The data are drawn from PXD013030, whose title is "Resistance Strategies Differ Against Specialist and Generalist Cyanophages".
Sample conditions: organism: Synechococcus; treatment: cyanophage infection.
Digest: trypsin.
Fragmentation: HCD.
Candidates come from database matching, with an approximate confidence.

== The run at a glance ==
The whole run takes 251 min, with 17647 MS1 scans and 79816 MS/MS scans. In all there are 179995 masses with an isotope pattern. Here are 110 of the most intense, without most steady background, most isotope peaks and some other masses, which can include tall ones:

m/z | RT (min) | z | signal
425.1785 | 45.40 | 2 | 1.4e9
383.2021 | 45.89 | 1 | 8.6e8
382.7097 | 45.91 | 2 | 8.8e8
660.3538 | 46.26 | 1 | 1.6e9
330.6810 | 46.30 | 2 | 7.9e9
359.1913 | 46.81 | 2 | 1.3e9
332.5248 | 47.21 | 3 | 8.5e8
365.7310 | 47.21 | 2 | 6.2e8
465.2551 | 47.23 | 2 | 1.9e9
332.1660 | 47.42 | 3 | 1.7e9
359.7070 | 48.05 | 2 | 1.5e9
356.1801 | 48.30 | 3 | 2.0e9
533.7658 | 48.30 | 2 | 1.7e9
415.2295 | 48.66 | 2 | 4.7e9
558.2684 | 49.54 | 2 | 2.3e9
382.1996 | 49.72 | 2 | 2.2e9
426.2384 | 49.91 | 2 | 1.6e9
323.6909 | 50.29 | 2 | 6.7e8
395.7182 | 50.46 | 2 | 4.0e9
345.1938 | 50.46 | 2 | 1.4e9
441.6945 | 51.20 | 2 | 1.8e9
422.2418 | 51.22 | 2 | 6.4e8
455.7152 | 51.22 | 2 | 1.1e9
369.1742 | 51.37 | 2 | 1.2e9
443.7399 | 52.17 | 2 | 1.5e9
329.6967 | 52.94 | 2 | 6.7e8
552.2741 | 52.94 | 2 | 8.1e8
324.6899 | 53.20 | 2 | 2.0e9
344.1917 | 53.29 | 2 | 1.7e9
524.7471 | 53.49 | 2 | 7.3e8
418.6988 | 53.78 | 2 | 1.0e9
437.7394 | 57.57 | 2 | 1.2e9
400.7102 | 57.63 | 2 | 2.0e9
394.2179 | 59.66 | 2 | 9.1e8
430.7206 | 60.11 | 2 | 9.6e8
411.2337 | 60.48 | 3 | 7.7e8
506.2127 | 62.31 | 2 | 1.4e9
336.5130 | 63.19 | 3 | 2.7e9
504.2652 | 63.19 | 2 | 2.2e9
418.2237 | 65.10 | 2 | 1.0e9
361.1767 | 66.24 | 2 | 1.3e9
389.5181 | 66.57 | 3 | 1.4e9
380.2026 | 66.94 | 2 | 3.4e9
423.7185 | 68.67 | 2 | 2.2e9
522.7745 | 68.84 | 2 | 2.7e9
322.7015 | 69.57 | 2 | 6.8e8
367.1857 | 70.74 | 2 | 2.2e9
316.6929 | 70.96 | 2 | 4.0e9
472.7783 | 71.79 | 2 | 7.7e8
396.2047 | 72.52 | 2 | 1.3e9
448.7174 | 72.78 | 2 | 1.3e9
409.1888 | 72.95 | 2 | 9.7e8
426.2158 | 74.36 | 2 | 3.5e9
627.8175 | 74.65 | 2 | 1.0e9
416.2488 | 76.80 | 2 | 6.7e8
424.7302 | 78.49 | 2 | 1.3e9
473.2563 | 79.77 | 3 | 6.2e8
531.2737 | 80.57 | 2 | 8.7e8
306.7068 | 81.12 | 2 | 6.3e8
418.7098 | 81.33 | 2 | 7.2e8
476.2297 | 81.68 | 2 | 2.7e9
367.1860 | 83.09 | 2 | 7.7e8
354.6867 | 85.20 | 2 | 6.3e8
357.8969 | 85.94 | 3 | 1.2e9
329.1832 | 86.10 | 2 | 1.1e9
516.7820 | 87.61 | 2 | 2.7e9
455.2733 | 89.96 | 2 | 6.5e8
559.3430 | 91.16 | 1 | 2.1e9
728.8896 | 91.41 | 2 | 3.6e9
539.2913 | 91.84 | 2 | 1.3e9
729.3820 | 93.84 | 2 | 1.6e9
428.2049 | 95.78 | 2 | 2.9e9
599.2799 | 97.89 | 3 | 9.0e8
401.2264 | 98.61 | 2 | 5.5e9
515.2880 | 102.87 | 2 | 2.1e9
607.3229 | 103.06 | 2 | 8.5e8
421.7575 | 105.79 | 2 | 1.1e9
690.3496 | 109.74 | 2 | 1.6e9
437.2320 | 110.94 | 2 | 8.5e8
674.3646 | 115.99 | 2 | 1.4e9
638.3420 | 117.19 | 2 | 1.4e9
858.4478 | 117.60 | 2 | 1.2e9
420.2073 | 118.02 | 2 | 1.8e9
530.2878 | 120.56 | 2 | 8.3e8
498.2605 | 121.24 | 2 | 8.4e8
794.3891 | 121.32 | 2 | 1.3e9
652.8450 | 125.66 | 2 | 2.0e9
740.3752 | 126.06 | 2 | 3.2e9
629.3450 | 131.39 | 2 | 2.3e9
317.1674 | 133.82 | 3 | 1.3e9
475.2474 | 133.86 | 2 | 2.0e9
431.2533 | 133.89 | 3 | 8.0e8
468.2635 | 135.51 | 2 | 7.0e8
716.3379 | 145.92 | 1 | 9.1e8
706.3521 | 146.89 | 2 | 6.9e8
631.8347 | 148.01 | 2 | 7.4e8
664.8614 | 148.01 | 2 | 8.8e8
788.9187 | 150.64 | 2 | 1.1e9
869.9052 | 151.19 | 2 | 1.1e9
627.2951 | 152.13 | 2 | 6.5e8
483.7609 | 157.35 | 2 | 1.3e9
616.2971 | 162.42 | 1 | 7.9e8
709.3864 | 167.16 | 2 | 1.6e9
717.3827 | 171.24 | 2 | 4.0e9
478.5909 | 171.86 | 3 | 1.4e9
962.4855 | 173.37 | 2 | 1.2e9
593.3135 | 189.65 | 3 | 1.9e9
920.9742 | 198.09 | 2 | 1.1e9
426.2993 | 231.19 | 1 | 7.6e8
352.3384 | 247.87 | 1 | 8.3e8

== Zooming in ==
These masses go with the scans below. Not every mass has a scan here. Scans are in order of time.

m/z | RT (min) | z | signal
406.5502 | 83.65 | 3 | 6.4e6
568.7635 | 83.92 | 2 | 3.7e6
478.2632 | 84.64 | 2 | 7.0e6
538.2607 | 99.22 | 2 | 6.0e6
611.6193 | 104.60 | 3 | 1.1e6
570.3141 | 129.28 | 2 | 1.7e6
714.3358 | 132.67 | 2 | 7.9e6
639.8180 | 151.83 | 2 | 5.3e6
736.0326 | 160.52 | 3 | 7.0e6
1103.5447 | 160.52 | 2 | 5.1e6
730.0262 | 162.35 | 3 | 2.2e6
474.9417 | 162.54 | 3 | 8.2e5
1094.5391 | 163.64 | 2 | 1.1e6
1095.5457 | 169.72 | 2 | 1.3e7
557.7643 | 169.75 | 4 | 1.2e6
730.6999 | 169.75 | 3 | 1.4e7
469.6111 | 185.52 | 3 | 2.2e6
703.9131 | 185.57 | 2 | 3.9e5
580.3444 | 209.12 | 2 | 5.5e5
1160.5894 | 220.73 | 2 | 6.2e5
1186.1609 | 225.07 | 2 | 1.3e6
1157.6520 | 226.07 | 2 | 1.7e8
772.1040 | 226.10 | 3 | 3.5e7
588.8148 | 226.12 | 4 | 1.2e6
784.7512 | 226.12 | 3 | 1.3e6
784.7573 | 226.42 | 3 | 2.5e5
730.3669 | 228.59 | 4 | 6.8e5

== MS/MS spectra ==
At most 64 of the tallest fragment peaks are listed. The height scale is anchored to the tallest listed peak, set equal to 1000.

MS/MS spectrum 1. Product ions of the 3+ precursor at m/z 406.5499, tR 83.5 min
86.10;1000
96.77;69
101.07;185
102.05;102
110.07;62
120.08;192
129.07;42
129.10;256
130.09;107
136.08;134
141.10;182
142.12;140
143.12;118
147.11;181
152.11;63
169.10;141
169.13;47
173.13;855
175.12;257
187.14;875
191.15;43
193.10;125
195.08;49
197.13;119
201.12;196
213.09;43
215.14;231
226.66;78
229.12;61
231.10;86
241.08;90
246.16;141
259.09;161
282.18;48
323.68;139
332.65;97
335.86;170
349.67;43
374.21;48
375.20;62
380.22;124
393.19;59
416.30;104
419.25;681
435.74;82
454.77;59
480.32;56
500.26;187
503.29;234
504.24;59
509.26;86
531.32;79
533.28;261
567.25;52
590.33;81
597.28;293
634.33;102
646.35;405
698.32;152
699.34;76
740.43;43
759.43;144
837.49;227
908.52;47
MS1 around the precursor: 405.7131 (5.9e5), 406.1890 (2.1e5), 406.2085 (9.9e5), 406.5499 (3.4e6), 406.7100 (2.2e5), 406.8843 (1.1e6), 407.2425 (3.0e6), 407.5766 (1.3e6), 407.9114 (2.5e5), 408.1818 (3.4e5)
Peak annotations:
86.10 imm L/I
102.05 imm E
173.13 a_2
175.12 y_1
201.12 b_2
323.68 y_5^2
380.22 y_6^2
416.30 y_3
435.74 y_7-H2O^2
500.26 y_8-H2O^2
509.26 y_8^2
531.32 y_4
646.35 y_5
759.43 y_6
First choice: TVEEIN[Deamidated]DLKR [very strong]

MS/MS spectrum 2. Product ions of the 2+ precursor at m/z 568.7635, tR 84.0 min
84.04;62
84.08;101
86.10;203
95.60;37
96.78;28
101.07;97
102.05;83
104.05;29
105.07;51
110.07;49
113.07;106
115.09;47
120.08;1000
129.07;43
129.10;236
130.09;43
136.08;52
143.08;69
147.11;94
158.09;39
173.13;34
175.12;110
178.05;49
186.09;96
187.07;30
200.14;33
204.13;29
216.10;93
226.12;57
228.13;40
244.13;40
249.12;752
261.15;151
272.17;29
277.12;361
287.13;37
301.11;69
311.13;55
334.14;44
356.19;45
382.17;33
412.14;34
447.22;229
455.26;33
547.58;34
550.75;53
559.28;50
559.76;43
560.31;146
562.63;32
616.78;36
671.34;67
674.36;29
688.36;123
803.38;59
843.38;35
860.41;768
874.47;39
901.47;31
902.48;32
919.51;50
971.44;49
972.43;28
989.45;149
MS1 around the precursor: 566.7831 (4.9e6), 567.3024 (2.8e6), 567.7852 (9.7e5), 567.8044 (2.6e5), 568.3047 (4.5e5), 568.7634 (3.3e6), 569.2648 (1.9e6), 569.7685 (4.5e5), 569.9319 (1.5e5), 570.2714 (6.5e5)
Peak annotations:
84.04 imm E-H2O
84.08 imm K-NH3
86.10 imm L/I
101.07 imm Q
102.05 imm E
120.08 imm F
129.10 y_1-H2O
130.09 y_1-NH3
147.11 y_1
187.07 internal EG
244.13 y_2-NH3
249.12 a_2
261.15 y_2
277.12 b_2
301.11 internal GDQ
334.14 b_3
447.22 y_4
671.34 y_6-NH3
688.36 y_6
803.38 y_7
843.38 y_8-NH3
860.41 y_8
971.44 y_9-H2O
972.43 y_9-NH3
989.45 y_9
First choice: FEGDQLGENK [very strong]

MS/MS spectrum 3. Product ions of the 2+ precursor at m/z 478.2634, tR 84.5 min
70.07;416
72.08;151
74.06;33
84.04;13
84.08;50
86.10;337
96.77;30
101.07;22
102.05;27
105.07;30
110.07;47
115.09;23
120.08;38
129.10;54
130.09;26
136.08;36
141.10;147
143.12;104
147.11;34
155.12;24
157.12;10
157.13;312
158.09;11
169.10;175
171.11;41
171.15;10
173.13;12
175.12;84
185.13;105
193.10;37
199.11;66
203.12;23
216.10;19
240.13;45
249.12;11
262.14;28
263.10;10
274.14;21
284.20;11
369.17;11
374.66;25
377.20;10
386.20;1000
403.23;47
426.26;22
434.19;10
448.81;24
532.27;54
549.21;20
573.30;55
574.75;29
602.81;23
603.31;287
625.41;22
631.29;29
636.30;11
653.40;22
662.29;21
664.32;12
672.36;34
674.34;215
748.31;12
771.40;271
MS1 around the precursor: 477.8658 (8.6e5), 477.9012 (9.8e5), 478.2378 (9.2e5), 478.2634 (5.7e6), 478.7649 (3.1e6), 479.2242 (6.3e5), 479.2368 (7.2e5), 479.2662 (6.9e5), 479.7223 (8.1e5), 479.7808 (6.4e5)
Peak annotations:
70.07 imm P
72.08 imm V
84.04 imm E-H2O
86.10 imm L/I
102.05 imm E
141.10 internal PA-CO
157.13 a_2
158.09 y_1-NH3
169.10 internal PA
175.12 y_1
185.13 b_2
240.13 internal PAA
369.17 internal PAAE
377.20 y_7-H2O^2
386.20 y_7^2
403.23 y_3
532.27 y_4
603.31 y_5
674.34 y_6
771.40 y_7
First choice: AIPAAEVER [very strong]

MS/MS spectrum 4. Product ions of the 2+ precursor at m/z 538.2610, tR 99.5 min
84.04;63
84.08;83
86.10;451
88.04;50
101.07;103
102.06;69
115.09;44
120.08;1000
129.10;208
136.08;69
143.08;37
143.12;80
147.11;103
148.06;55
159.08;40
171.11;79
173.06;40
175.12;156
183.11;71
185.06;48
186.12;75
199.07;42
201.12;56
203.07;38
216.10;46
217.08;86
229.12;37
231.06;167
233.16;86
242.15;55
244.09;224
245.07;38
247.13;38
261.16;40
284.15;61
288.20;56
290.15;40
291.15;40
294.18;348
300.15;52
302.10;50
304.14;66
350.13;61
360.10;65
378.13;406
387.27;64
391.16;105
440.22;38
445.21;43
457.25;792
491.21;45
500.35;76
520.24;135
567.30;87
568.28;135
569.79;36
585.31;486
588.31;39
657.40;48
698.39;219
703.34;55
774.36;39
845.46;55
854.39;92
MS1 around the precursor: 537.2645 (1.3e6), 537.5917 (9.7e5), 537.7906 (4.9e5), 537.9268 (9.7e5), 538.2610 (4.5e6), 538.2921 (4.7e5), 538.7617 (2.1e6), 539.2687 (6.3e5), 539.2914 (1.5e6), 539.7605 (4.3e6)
Peak annotations:
84.04 imm Q-NH3
86.10 imm L/I
88.04 a_1
101.07 imm Q
120.08 imm F
175.12 y_1
203.07 a_2
231.06 b_2
233.16 internal FI-CO
242.15 internal IQ
261.16 internal FI
350.13 a_3
378.13 b_3
440.22 y_4-NH3
457.25 y_4
491.21 b_4
568.28 y_5-NH3
585.31 y_5
698.39 y_6
845.46 y_7
First choice: DDFIQPANR [very strong]

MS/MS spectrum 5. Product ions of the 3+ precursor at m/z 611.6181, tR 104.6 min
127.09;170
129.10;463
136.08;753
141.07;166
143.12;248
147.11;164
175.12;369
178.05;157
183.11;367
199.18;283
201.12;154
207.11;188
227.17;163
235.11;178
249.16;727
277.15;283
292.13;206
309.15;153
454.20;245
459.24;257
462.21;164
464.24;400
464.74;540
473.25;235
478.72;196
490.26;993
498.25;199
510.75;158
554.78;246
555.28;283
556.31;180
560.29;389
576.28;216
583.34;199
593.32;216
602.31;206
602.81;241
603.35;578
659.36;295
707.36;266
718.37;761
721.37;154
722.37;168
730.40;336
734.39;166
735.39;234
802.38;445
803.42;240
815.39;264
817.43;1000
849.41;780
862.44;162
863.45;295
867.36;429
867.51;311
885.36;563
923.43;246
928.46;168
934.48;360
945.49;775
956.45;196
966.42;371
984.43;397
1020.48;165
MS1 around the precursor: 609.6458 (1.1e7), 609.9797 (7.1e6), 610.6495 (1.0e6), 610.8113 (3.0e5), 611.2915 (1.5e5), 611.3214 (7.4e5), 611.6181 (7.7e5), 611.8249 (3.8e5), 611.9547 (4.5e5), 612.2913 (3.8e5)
Peak annotations:
129.10 y_1-H2O
147.11 y_1
454.20 b_4-H2O
490.26 y_5
603.35 y_6
718.37 y_7
849.41 y_8
867.36 b_9-H2O
885.36 b_9
966.42 b_10-H2O
984.43 b_10
First choice: EGERPGSDGVMDIGASQK [strong]
Probably mixed in: LYQSATVHFR, charge 2, m/z 611.32; its peaks: y_1 175.12, b_2 277.15, y_3 459.24, y_5 659.36, y_6 730.40, y_7 817.43, y_8 945.49

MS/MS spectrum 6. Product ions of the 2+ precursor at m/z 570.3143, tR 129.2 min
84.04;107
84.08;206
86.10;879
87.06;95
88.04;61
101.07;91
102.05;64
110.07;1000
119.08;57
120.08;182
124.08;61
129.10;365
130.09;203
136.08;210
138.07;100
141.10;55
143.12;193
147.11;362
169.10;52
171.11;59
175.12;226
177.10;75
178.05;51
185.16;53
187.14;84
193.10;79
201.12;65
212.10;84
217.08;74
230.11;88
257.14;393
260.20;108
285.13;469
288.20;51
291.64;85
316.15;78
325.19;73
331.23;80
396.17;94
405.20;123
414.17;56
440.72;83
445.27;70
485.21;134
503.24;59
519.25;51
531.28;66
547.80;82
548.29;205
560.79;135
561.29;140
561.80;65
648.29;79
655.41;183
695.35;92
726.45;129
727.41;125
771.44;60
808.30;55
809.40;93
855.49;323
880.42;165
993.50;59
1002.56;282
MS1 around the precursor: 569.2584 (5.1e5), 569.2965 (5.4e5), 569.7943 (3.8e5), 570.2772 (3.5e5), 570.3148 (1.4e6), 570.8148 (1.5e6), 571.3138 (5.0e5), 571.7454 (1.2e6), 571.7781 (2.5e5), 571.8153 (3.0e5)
Peak annotations:
84.04 imm E-H2O
84.08 imm K-NH3
86.10 imm L/I
87.06 imm N
102.05 imm E
110.07 imm H
120.08 imm F
129.10 y_1-H2O
130.09 y_1-NH3
141.10 internal AP-CO
147.11 y_1
169.10 internal AP
257.14 a_2
260.20 y_2
285.13 b_2
291.64 b_5^2
325.19 internal PLN
331.23 y_3
396.17 b_3-H2O
405.20 b_7^2
414.17 b_3
440.72 b_8^2
445.27 y_4
485.21 b_4
561.80 precursor-NH3^2
655.41 y_6
695.35 b_6
726.45 y_7
809.40 b_7
855.49 y_8
880.42 b_8
993.50 b_9
1002.56 y_9
First choice: HFEAPLNALK [very strong]

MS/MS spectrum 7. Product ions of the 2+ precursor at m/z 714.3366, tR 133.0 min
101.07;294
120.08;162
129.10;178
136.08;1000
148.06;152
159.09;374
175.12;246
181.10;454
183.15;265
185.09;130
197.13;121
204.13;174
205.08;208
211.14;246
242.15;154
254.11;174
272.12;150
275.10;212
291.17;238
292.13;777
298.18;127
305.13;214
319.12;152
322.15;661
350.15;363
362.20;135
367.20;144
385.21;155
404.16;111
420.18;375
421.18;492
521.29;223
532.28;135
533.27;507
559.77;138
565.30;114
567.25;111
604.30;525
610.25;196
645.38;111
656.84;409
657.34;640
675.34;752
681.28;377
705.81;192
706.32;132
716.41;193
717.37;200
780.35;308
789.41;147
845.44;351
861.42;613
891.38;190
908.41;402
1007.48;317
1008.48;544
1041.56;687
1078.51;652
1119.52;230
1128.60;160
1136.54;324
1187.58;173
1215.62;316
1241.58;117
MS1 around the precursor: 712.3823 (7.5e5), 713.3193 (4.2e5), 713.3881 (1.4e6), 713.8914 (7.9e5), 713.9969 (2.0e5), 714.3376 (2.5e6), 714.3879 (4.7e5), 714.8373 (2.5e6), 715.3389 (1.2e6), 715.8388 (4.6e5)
Peak annotations:
101.07 imm Q
129.10 y_1-H2O
136.08 imm Y
159.09 imm W
322.15 a_2
350.15 b_2
421.18 b_3
610.25 y_5
681.28 y_6
780.35 y_7
891.38 y_8-NH3
908.41 y_8
1007.48 y_9
1078.51 y_10
1241.58 y_11
First choice: WYAVQVASSC[Carbamidomethyl]EK [very strong]
Probably mixed in: LPSSPVEAIQTQR, charge 2, m/z 713.39; its peaks: y_1 175.12, b_2 211.14, b_3 298.18, b_4 385.21, y_4 532.28, y_6 716.41, y_9 1041.56, y_10 1128.60, y_11 1215.62

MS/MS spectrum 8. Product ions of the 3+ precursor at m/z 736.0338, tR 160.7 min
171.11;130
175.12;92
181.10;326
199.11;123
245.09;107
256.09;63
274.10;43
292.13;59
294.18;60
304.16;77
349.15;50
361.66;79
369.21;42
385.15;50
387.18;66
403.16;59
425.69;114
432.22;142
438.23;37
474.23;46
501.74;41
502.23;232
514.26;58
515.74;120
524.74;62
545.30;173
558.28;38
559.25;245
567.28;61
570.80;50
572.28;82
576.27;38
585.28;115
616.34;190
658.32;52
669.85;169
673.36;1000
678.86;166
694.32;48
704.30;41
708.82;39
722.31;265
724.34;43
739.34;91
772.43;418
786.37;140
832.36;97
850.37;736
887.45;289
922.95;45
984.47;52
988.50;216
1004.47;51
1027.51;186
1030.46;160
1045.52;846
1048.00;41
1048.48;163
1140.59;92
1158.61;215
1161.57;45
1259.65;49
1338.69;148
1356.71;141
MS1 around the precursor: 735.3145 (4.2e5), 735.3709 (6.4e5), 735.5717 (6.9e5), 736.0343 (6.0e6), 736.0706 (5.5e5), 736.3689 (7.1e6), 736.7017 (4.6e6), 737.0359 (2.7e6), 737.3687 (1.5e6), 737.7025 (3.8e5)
Peak annotations:
171.11 internal AV
175.12 y_1
181.10 b_2-CH4SO
199.11 internal PT
245.09 b_2
256.09 internal GTD-H2O
274.10 internal GTD
292.13 internal YQ
304.16 y_2
349.15 internal GYQ
369.21 internal PTLG
385.15 b_4-H2O
387.18 internal LGTD
403.16 b_4
432.22 y_3
438.23 b_5-CH4SO
502.23 b_5
514.26 y_10-H2O^2
545.30 y_4
559.25 b_6
570.80 y_11-H2O^2
585.28 internal PTLGTD
616.34 y_5
658.32 b_7-CH4SO
669.85 y_13-H2O^2
673.36 y_6
678.86 y_13^2
694.32 a_7
704.30 b_7-H2O
722.31 b_7
772.43 y_7
786.37 b_8-CH4SO
832.36 b_8-H2O
850.37 b_8
887.45 y_8
984.47 b_10-CH4SO
988.50 y_9
1027.51 y_10-H2O
1030.46 b_10-H2O
1045.52 y_10
1048.48 b_10
1140.59 y_11-H2O
1158.61 y_11
1259.65 y_12
1338.69 y_13-H2O
1356.71 y_13
First choice: M[Oxidation]PSAVGYQPTLGTDVGALQER [very strong]

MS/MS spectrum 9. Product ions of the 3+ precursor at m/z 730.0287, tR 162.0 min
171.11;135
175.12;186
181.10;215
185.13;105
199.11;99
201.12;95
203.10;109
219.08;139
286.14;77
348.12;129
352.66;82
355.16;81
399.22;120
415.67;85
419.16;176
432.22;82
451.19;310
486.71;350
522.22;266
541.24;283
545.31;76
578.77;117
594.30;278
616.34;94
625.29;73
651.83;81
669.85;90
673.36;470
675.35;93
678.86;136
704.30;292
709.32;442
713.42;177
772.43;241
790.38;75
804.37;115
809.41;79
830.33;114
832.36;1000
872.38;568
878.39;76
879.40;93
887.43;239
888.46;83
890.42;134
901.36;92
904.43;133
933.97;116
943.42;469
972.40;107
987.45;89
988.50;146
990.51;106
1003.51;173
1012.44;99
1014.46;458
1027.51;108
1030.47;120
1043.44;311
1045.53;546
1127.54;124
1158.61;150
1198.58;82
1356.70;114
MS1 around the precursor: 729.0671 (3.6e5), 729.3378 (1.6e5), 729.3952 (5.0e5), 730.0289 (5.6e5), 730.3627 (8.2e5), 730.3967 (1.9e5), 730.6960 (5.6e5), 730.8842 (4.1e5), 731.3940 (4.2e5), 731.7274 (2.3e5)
Relative to scan 8, this peptide measures about 18.02 Da lighter. Recurring here: scan 8's y_5, y_6, y_7, y_9, y_10, y_11, y_13 and y_13^2. Moved by the same mass: that scan's b_6 to 541.24, b_7 to 704.30, b_8 to 832.36, b_10 to 1030.47.
Peak annotations:
175.12 y_1
181.10 b_2-CH4SO
432.22 y_3
541.24 b_6
545.31 y_4
616.34 y_5
669.85 y_13-H2O^2
673.36 y_6
678.86 y_13^2
704.30 b_7
772.43 y_7
804.37 a_8
832.36 b_8
988.50 y_9
1012.44 b_10-H2O
1027.51 y_10-H2O
1030.47 b_10
1045.53 y_10
1158.61 y_11
1356.70 y_13
First choice: M[Oxidation]PS[Dehydrated]AVGYQPTLGTDVGALQER [moderate]

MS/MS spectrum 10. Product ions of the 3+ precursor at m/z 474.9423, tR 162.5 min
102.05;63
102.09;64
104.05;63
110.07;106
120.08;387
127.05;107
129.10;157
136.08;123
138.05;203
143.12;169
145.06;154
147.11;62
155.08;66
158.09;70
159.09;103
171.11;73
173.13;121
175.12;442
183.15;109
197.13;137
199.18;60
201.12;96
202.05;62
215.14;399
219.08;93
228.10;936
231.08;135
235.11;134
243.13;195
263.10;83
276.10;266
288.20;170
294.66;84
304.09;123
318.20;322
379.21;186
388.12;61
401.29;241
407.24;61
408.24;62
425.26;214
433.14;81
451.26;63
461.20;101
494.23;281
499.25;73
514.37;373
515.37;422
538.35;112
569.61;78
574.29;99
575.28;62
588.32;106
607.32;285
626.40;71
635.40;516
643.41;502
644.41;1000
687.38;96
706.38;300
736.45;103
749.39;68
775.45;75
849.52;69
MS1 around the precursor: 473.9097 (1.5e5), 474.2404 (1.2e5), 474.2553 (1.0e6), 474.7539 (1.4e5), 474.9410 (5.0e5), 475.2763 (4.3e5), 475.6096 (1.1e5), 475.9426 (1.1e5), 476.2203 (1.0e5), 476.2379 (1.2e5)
Peak annotations:
102.05 imm E
104.05 imm M
110.07 imm H
155.08 b_2-CH4SO
158.09 y_1-NH3
175.12 y_1
219.08 b_2
318.20 y_5^2
408.24 y_3-NH3
425.26 y_3
451.26 y_11^3
461.20 b_4
538.35 y_4
574.29 b_5
635.40 y_5
687.38 b_6
736.45 y_6
849.52 y_7
First choice: AM[Oxidation]ELILTPIIHR [very strong]

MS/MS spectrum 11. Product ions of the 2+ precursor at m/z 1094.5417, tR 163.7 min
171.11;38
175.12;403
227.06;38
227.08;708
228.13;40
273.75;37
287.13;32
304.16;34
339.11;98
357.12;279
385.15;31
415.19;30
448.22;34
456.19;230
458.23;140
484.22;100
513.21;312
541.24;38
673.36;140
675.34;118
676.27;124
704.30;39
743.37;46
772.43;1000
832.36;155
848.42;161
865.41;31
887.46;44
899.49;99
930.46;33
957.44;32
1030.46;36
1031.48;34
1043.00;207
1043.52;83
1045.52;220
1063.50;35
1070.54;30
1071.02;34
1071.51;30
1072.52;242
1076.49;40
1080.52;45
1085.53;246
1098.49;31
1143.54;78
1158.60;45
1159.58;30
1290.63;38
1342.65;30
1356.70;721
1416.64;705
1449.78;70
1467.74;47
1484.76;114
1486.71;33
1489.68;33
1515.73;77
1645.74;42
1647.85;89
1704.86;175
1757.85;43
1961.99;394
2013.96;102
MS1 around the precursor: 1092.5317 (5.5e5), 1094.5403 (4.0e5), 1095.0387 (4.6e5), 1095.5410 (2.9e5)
Peak annotations: nothing assigned
First choice: not identified

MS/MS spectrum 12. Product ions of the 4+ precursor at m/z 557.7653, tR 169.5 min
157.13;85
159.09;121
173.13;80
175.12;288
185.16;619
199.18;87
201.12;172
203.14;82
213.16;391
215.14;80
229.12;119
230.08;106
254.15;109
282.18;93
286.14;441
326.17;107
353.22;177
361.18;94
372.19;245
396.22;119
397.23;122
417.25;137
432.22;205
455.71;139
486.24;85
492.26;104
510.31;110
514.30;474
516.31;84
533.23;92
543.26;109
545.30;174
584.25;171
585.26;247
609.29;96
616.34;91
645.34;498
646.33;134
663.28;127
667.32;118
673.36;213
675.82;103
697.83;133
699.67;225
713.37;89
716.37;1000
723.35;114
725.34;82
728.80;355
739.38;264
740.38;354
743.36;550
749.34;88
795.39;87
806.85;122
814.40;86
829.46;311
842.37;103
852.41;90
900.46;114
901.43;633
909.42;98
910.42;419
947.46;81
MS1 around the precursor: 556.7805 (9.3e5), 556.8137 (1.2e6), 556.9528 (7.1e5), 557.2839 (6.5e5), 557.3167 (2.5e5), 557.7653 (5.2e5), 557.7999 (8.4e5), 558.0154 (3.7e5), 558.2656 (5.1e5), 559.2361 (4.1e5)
Peak annotations:
175.12 y_1
432.22 y_3
486.24 b_5
543.26 b_6
545.30 y_4
616.34 y_5
673.36 y_6
697.83 y_13^2
First choice: MPSAVGYQPTLGTDVGALQER, carrying a potassium ion in place of a proton (+37.956 Da) at an undetermined site [weak]

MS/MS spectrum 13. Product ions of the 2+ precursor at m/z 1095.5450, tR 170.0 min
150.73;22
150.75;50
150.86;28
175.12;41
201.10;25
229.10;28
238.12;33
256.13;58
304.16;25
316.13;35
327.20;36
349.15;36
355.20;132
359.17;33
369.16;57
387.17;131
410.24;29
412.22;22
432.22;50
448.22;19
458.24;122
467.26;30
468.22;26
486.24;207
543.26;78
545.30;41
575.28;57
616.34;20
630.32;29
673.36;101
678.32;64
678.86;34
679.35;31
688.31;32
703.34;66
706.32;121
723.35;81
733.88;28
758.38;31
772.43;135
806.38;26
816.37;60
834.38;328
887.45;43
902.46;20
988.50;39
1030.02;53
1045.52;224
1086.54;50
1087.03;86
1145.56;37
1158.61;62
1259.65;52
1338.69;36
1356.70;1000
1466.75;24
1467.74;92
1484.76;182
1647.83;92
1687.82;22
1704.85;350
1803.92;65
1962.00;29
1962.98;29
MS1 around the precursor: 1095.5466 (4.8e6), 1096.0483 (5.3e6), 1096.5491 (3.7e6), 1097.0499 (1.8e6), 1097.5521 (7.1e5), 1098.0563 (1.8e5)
Compared with scan 8, the neutral mass is about 16.00 Da lighter. The peaks in common include that scan's y_7, y_8, y_9, y_10, y_11, y_12, y_13 and y_13^2. Shifted by that mass: that scan's b_4 to 387.17, b_5 to 486.24, b_6 to 543.26, b_7 to 706.32, b_8 to 834.38.
Peak annotations:
175.12 y_1
201.10 a_2
229.10 b_2
238.12 internal PSA-H2O
256.13 internal PSA
304.16 y_2
316.13 b_3
349.15 internal GYQ
355.20 internal PSAV
359.17 a_4
369.16 b_4-H2O
387.17 b_4
412.22 internal PSAVG
432.22 y_3
448.22 internal VGYQ
458.24 a_5
468.22 b_5-H2O
486.24 b_5
543.26 b_6
545.30 y_4
575.28 internal PSAVGY
616.34 y_5
673.36 y_6
678.32 a_7
678.86 y_13^2
688.31 b_7-H2O
706.32 b_7
733.88 y_14-H2O^2
772.43 y_7
806.38 a_8
816.37 b_8-H2O
834.38 b_8
887.45 y_8
902.46 y_17^2
988.50 y_9
1030.02 y_20^2
1045.52 y_10
1086.54 precursor-H2O^2
1087.03 precursor-NH3^2
1145.56 b_11
1158.61 y_11
1259.65 y_12
1338.69 y_13-H2O
1356.70 y_13
1466.75 y_14-H2O
1467.74 y_14-NH3
1484.76 y_14
1647.83 y_15
1687.82 y_16-NH3
1704.85 y_16
1803.92 y_17
1962.00 y_19
First choice: MPSAVGYQPTLGTDVGALQER [very strong]

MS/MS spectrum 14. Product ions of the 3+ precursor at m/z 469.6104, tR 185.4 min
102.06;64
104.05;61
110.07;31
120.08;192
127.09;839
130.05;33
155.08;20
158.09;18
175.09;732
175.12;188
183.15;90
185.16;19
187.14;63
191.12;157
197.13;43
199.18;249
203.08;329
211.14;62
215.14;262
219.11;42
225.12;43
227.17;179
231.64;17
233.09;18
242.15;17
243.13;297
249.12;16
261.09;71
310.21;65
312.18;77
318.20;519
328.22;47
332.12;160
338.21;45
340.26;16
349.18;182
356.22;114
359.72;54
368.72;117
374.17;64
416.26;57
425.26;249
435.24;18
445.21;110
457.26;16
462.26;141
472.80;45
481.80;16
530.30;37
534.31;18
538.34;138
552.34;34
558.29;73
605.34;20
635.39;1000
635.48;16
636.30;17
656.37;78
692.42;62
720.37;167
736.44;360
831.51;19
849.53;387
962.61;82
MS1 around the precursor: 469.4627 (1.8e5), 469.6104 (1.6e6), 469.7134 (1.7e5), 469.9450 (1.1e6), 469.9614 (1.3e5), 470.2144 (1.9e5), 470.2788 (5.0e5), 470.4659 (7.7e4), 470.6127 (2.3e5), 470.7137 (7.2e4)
Relative to scan 10, this peptide measures about 16.00 Da lighter. The peaks in common include scan 10's y_1, y_3, y_4, y_5, y_5^2, y_6 and y_7. Shifted by that mass: scan 10's b_2 to 203.08, b_4 to 445.21, b_5 to 558.29.
Peak annotations:
102.06 imm E
104.05 imm M
110.07 imm H
158.09 y_1-NH3
175.09 a_2
175.12 y_1
183.15 internal PI-CO
187.14 internal LT-CO
197.13 internal LT-H2O
199.18 internal LI-CO
203.08 b_2
211.14 internal PI
215.14 internal LT
225.12 internal EL-H2O
227.17 internal LI
233.09 internal ME-CO
243.13 internal EL
261.09 internal ME
310.21 internal ILT-H2O
312.18 y_2
318.20 y_5^2
328.22 internal ILT
332.12 b_3
338.21 internal ELI-H2O
340.26 internal LIL
356.22 internal ELI
359.72 y_6-H2O^2
368.72 y_6^2
374.17 internal MEL
416.26 y_7-H2O^2
425.26 y_3
445.21 b_4
472.80 y_8-H2O^2
481.80 y_8^2
530.30 a_5
538.34 y_4
558.29 b_5
635.39 y_5
736.44 y_6
831.51 y_7-H2O
849.53 y_7
962.61 y_8
First choice: AMELILTPIIHR [very strong]

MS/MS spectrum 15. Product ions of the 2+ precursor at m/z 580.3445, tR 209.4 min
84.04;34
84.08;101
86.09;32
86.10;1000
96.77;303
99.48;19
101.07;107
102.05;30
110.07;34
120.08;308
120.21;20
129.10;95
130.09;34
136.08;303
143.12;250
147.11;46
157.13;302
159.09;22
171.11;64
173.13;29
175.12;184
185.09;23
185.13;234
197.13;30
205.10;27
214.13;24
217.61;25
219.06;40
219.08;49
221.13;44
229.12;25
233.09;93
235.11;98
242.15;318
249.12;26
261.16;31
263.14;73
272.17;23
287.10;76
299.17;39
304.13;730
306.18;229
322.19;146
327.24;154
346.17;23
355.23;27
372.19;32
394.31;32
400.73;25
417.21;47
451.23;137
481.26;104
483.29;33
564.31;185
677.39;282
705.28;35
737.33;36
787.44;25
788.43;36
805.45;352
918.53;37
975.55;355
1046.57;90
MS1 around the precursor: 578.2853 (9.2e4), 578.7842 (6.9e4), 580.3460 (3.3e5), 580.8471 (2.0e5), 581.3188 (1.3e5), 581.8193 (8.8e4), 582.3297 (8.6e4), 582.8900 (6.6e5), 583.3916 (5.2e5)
Peak annotations:
84.04 imm E-H2O
86.10 imm L/I
101.07 imm Q
102.05 imm E
120.08 imm F
143.12 internal GL-CO
157.13 a_2
171.11 internal GL
175.12 y_1
185.13 b_2
242.15 b_3
299.17 internal GLQ
322.19 y_2
327.24 a_4
355.23 b_4
451.23 y_3
483.29 b_5
564.31 y_4
677.39 y_5
787.44 y_6-H2O
788.43 y_6-NH3
805.45 y_6
918.53 y_7
975.55 y_8
First choice: LAGLQLLEFR [very strong]

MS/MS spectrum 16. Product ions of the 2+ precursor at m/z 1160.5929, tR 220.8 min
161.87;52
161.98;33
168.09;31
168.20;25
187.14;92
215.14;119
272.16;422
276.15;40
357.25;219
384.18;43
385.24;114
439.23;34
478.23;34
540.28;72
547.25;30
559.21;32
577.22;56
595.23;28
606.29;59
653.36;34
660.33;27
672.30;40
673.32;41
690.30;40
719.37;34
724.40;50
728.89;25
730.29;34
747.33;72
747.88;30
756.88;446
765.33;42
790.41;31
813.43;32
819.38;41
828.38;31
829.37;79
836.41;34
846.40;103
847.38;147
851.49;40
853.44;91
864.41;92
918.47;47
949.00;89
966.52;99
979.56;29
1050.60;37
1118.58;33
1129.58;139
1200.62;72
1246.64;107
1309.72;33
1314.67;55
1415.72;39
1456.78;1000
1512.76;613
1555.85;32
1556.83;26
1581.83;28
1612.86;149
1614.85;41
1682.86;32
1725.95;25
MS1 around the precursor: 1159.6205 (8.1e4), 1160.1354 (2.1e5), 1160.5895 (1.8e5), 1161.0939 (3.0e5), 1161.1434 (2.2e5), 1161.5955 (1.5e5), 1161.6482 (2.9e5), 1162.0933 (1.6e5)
Peak annotations:
272.16 internal ATV
276.15 y_2
478.23 y_4
577.22 b_5-H2O
595.23 b_5
606.29 y_5
690.30 b_6-H2O
719.37 y_6
728.89 y_14^2
747.33 b_7-H2O
765.33 b_7
790.41 y_7
836.41 a_8
846.40 b_8-H2O
847.38 b_8-NH3
864.41 b_8
918.47 y_8
1118.58 y_10
1246.64 y_12
1456.78 y_14
1512.76 b_15-H2O
1555.85 y_15
1612.86 y_16
1725.95 y_17
First choice: ETYNSLGVPIGATVQAIQAMKE [very strong]

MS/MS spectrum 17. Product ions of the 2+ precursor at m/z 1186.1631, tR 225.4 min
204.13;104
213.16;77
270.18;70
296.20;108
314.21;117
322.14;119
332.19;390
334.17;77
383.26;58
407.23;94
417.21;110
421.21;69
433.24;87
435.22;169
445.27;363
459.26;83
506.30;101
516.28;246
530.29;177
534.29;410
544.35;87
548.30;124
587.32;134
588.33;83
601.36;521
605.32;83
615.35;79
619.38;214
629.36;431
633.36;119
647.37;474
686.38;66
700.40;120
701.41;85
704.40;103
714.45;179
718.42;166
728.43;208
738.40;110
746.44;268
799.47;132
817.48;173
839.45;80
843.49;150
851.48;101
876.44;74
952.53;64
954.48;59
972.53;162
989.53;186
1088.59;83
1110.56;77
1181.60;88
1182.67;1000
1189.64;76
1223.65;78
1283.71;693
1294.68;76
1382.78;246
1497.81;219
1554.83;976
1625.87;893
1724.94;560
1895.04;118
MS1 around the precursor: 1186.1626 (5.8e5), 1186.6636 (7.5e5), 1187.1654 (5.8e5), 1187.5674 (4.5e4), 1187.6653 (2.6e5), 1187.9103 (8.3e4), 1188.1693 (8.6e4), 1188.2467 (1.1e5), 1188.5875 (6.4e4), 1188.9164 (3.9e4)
Peak annotations: nothing assigned
First choice: none found

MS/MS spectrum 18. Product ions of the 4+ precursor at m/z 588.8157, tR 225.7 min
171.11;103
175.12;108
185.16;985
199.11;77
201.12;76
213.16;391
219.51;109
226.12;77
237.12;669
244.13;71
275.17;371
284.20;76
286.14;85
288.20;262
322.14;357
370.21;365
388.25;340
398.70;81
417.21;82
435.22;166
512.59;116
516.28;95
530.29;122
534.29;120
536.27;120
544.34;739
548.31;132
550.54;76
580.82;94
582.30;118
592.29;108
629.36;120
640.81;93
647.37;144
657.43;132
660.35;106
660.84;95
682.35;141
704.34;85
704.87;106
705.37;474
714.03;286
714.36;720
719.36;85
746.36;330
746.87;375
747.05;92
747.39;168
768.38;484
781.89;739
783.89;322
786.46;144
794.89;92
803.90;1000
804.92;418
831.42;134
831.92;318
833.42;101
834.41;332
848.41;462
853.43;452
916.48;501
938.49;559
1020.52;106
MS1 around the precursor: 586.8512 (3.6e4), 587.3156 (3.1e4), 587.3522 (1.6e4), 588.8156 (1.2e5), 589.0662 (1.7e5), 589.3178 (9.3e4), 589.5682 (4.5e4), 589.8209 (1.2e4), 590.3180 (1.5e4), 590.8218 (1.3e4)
Peak annotations:
185.16 a_2
201.12 y_2-NH3
213.16 b_2
275.17 y_3
284.20 internal IVA
322.14 internal TYG
388.25 y_4
435.22 internal TYGI
516.28 b_5-H2O
534.29 b_5
544.34 y_6
582.30 y_11^2
629.36 b_6-H2O
647.37 b_6
657.43 y_7
682.35 y_13^2
768.38 y_15^2
786.46 y_8
794.89 y_16-H2O^2
803.90 y_16^2
853.43 y_17^2
938.49 y_19^2
First choice: LVTYGIVAGDVTPIEEIGVIGAK and a potassium ion in place of a proton (+37.956 Da), position not fixed by the fragments [strong]

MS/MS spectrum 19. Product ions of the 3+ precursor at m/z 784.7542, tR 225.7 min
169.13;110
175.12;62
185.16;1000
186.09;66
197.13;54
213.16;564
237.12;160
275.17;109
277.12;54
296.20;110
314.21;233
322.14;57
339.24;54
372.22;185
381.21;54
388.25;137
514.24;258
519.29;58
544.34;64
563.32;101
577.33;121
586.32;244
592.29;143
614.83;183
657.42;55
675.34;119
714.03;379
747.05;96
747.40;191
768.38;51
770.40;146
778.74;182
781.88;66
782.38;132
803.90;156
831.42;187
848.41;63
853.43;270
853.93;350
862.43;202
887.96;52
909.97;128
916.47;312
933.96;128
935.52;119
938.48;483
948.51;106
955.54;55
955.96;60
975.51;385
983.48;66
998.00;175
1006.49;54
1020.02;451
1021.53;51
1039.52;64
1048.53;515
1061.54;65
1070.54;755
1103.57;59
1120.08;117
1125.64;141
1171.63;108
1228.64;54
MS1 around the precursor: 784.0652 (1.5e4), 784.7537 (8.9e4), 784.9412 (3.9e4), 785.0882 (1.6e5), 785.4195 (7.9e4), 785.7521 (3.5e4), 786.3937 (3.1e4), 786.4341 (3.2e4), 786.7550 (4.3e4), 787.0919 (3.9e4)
The same neutral mass as scan 18, at another charge and at about the same time. A modification may sit on another residue here, which would move the fragments between the two sites. The peaks in common include that scan's y_3, y_4, y_6, y_7, y_15^2, y_16^2, y_17^2 and y_19^2.
Peak annotations:
185.16 a_2
213.16 b_2
275.17 y_3
296.20 b_3-H2O
314.21 b_3
322.14 internal TYG
388.25 y_4
544.34 y_6
563.32 y_11^2
657.42 y_7
714.03 y_21^3
768.38 y_15^2
778.74 precursor-H2O^3
803.90 y_16^2
853.43 y_17^2
853.93 y_17^2 13C
909.97 y_18^2
938.48 y_19^2
1020.02 y_20^2
1061.54 y_21-H2O^2
1070.54 y_21^2
1120.08 y_22^2
1125.64 y_11
First choice: LVTYGIVAGDVTPIEEIGVIGAK with a potassium ion in place of a proton (+37.956 Da); the site is not settled [strong]

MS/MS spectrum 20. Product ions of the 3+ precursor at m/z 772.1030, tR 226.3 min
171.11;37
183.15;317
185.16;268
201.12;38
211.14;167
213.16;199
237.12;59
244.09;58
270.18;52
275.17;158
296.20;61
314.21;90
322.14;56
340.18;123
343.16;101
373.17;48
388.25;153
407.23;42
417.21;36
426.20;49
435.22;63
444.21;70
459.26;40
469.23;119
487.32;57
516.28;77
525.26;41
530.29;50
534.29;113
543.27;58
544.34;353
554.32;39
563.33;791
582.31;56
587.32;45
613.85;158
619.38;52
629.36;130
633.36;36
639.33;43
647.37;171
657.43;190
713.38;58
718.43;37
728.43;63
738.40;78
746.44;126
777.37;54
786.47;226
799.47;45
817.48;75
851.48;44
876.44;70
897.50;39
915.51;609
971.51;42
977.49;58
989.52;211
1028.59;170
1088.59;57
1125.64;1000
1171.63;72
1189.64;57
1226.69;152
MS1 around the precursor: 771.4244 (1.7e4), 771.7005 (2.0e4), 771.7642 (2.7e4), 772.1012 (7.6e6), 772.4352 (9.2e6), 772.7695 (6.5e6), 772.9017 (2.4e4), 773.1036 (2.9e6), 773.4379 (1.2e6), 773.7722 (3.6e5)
Against scan 18, the neutral mass is about 37.95 Da lighter. Shared peaks include scan 18's b_2, b_5, b_6, y_3, y_4, y_6, y_7 and y_8. Moved by the same mass, divided by the ion's charge: that scan's y_11^2 to 563.33.
Peak annotations:
171.11 internal GI
183.15 internal PI-CO
185.16 a_2
201.12 y_2-NH3
211.14 internal PI
213.16 b_2
244.09 internal AGD
270.18 internal GIV
275.17 y_3
296.20 b_3-H2O
314.21 b_3
322.14 internal TYG
340.18 internal PIE
343.16 internal VAGD
373.17 internal GDVT
388.25 y_4
435.22 internal TYGI
459.26 b_4-H2O
469.23 internal PIEE
487.32 y_5
516.28 b_5-H2O
534.29 b_5
544.34 y_6
554.32 y_11-H2O^2
563.33 y_11^2
582.31 internal PIEEI
613.85 y_12^2
619.38 a_6
629.36 b_6-H2O
639.33 internal PIEEIG
647.37 b_6
657.43 y_7
728.43 b_7-H2O
746.44 b_7
786.47 y_8
799.47 b_8-H2O
817.48 b_8
897.50 y_9-H2O
915.51 y_9
971.51 b_10-H2O
989.52 b_10
1028.59 y_10
1088.59 b_11
1125.64 y_11
1171.63 b_12-H2O
1189.64 b_12
1226.69 y_12
First choice: LVTYGIVAGDVTPIEEIGVIGAK [very strong]

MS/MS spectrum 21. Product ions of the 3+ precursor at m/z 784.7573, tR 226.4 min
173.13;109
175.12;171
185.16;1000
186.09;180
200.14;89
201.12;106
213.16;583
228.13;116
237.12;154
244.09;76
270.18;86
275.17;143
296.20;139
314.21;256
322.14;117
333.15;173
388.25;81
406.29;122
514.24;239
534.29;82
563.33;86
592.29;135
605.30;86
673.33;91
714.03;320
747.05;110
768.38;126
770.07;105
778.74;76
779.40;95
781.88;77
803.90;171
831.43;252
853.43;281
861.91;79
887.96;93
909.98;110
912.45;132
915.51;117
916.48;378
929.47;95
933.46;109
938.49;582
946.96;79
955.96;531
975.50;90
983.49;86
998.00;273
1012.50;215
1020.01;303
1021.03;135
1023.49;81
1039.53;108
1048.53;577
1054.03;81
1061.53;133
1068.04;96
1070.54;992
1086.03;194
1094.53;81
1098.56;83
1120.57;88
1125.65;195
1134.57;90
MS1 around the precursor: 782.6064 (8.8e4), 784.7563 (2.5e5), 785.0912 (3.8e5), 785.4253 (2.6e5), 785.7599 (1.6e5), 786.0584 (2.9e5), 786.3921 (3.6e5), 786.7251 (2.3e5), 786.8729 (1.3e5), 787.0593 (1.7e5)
The same precursor as scan 19. The peaks in common include that scan's y_15^2, y_16^2, y_17^2, y_18^2, y_19^2, y_20^2, y_21^2 and y_21^3.
Peak annotations:
185.16 a_2
200.14 y_2-H2O
201.12 y_2-NH3
213.16 b_2
228.13 internal VAG
270.18 internal GIV
275.17 y_3
296.20 b_3-H2O
314.21 b_3
322.14 internal TYG
388.25 y_4
534.29 b_5
563.33 y_11^2
714.03 y_21^3
747.05 y_22^3
768.38 y_15^2
778.74 precursor-H2O^3
803.90 y_16^2
853.43 y_17^2
909.98 y_18^2
915.51 y_9
938.49 y_19^2
1020.01 y_20^2
1061.53 y_21-H2O^2
1070.54 y_21^2
1125.65 y_11
First choice: LVTYGIVAGDVTPIEEIGVIGAK with a potassium ion in place of a proton (+37.956 Da); the site is not settled [strong]

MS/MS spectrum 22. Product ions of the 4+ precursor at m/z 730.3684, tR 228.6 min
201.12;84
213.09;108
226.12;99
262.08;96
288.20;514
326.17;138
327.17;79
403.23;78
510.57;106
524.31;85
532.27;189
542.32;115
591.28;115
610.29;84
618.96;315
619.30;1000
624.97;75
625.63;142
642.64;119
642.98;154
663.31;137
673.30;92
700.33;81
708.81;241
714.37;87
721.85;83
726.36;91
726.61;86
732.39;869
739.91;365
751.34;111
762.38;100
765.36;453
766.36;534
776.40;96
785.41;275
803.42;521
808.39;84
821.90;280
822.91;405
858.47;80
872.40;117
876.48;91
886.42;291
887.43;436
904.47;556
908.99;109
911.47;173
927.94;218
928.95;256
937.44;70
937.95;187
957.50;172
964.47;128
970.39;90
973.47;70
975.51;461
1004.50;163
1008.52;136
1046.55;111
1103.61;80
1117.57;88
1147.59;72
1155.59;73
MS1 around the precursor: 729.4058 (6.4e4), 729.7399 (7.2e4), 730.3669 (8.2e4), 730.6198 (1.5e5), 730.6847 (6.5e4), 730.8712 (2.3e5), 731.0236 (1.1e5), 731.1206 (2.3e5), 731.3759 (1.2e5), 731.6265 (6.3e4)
Peak annotations:
201.12 internal SL
288.20 y_2
403.23 y_3
510.57 b_16^3
532.27 y_4
591.28 b_18^3
619.30 y_5
624.97 b_19^3
673.30 b_14^2
708.81 b_15^2
714.37 y_6-H2O
732.39 y_6
765.36 b_16^2
785.41 y_7-H2O
803.42 y_7
821.90 b_17^2
886.42 b_18^2
904.47 y_8
911.47 y_18-NH3^2
927.94 b_19-H2O^2
957.50 y_9-H2O
973.47 precursor^3
975.51 y_9
1046.55 y_10
1147.59 y_11
First choice: M[Oxidation]GSHPSLATAE[Dehydrated]HGAALLETAATALSEDLR [very weak] or M[Oxidation]GSHPSLAT[Dehydrated]AEHGAALLETAATALSEDLR [very weak] or M[Oxidation]GS[Dehydrated]HPSLATAEHGAALLETAATALSEDLR [very weak] or M[Oxidation]GSHPS[Dehydrated]LATAEHGAALLETAATALSEDLR [very weak]
Same sequence; the site is what is uncertain.

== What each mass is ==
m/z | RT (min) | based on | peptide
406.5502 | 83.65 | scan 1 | TVEEIN[Deamidated]DLKR
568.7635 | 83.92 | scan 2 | FEGDQLGENK
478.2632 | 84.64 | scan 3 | AIPAAEVER
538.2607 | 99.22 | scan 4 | DDFIQPANR
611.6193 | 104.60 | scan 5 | EGERPGSDGVMDIGASQK
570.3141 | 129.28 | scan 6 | HFEAPLNALK
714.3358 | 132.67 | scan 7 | WYAVQVASSC[Carbamidomethyl]EK
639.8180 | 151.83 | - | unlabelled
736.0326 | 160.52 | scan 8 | M[Oxidation]PSAVGYQPTLGTDVGALQER
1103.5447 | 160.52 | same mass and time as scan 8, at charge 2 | M[Oxidation]PSAVGYQPTLGTDVGALQER
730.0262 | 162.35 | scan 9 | M[Oxidation]PS[Dehydrated]AVGYQPTLGTDVGALQER (uncertain)
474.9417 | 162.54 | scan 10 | AM[Oxidation]ELILTPIIHR
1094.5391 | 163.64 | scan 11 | unlabelled
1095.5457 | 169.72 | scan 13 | MPSAVGYQPTLGTDVGALQER
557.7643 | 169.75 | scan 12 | MPSAVGYQPTLGTDVGALQER with a potassium ion in place of a proton (+37.956 Da); the site is not settled (only a guess)
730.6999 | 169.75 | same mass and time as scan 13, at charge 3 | MPSAVGYQPTLGTDVGALQER
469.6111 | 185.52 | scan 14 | AMELILTPIIHR
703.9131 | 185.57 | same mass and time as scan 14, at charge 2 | AMELILTPIIHR
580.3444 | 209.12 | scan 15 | LAGLQLLEFR
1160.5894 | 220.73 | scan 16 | ETYNSLGVPIGATVQAIQAMKE
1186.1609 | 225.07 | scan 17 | unlabelled
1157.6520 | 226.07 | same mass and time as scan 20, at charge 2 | LVTYGIVAGDVTPIEEIGVIGAK
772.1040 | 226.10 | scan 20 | LVTYGIVAGDVTPIEEIGVIGAK
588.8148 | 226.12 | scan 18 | LVTYGIVAGDVTPIEEIGVIGAK, carrying a potassium ion in place of a proton (+37.956 Da) at an undetermined site
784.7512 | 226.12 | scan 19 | LVTYGIVAGDVTPIEEIGVIGAK with a potassium ion in place of a proton (+37.956 Da) (unlocalised)
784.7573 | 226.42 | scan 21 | LVTYGIVAGDVTPIEEIGVIGAK with a potassium ion in place of a proton (+37.956 Da); the site is not settled
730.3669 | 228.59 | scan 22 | M[Oxidation]GSHPSLATAE[Dehydrated]HGAALLETAATALSEDLR (only a guess)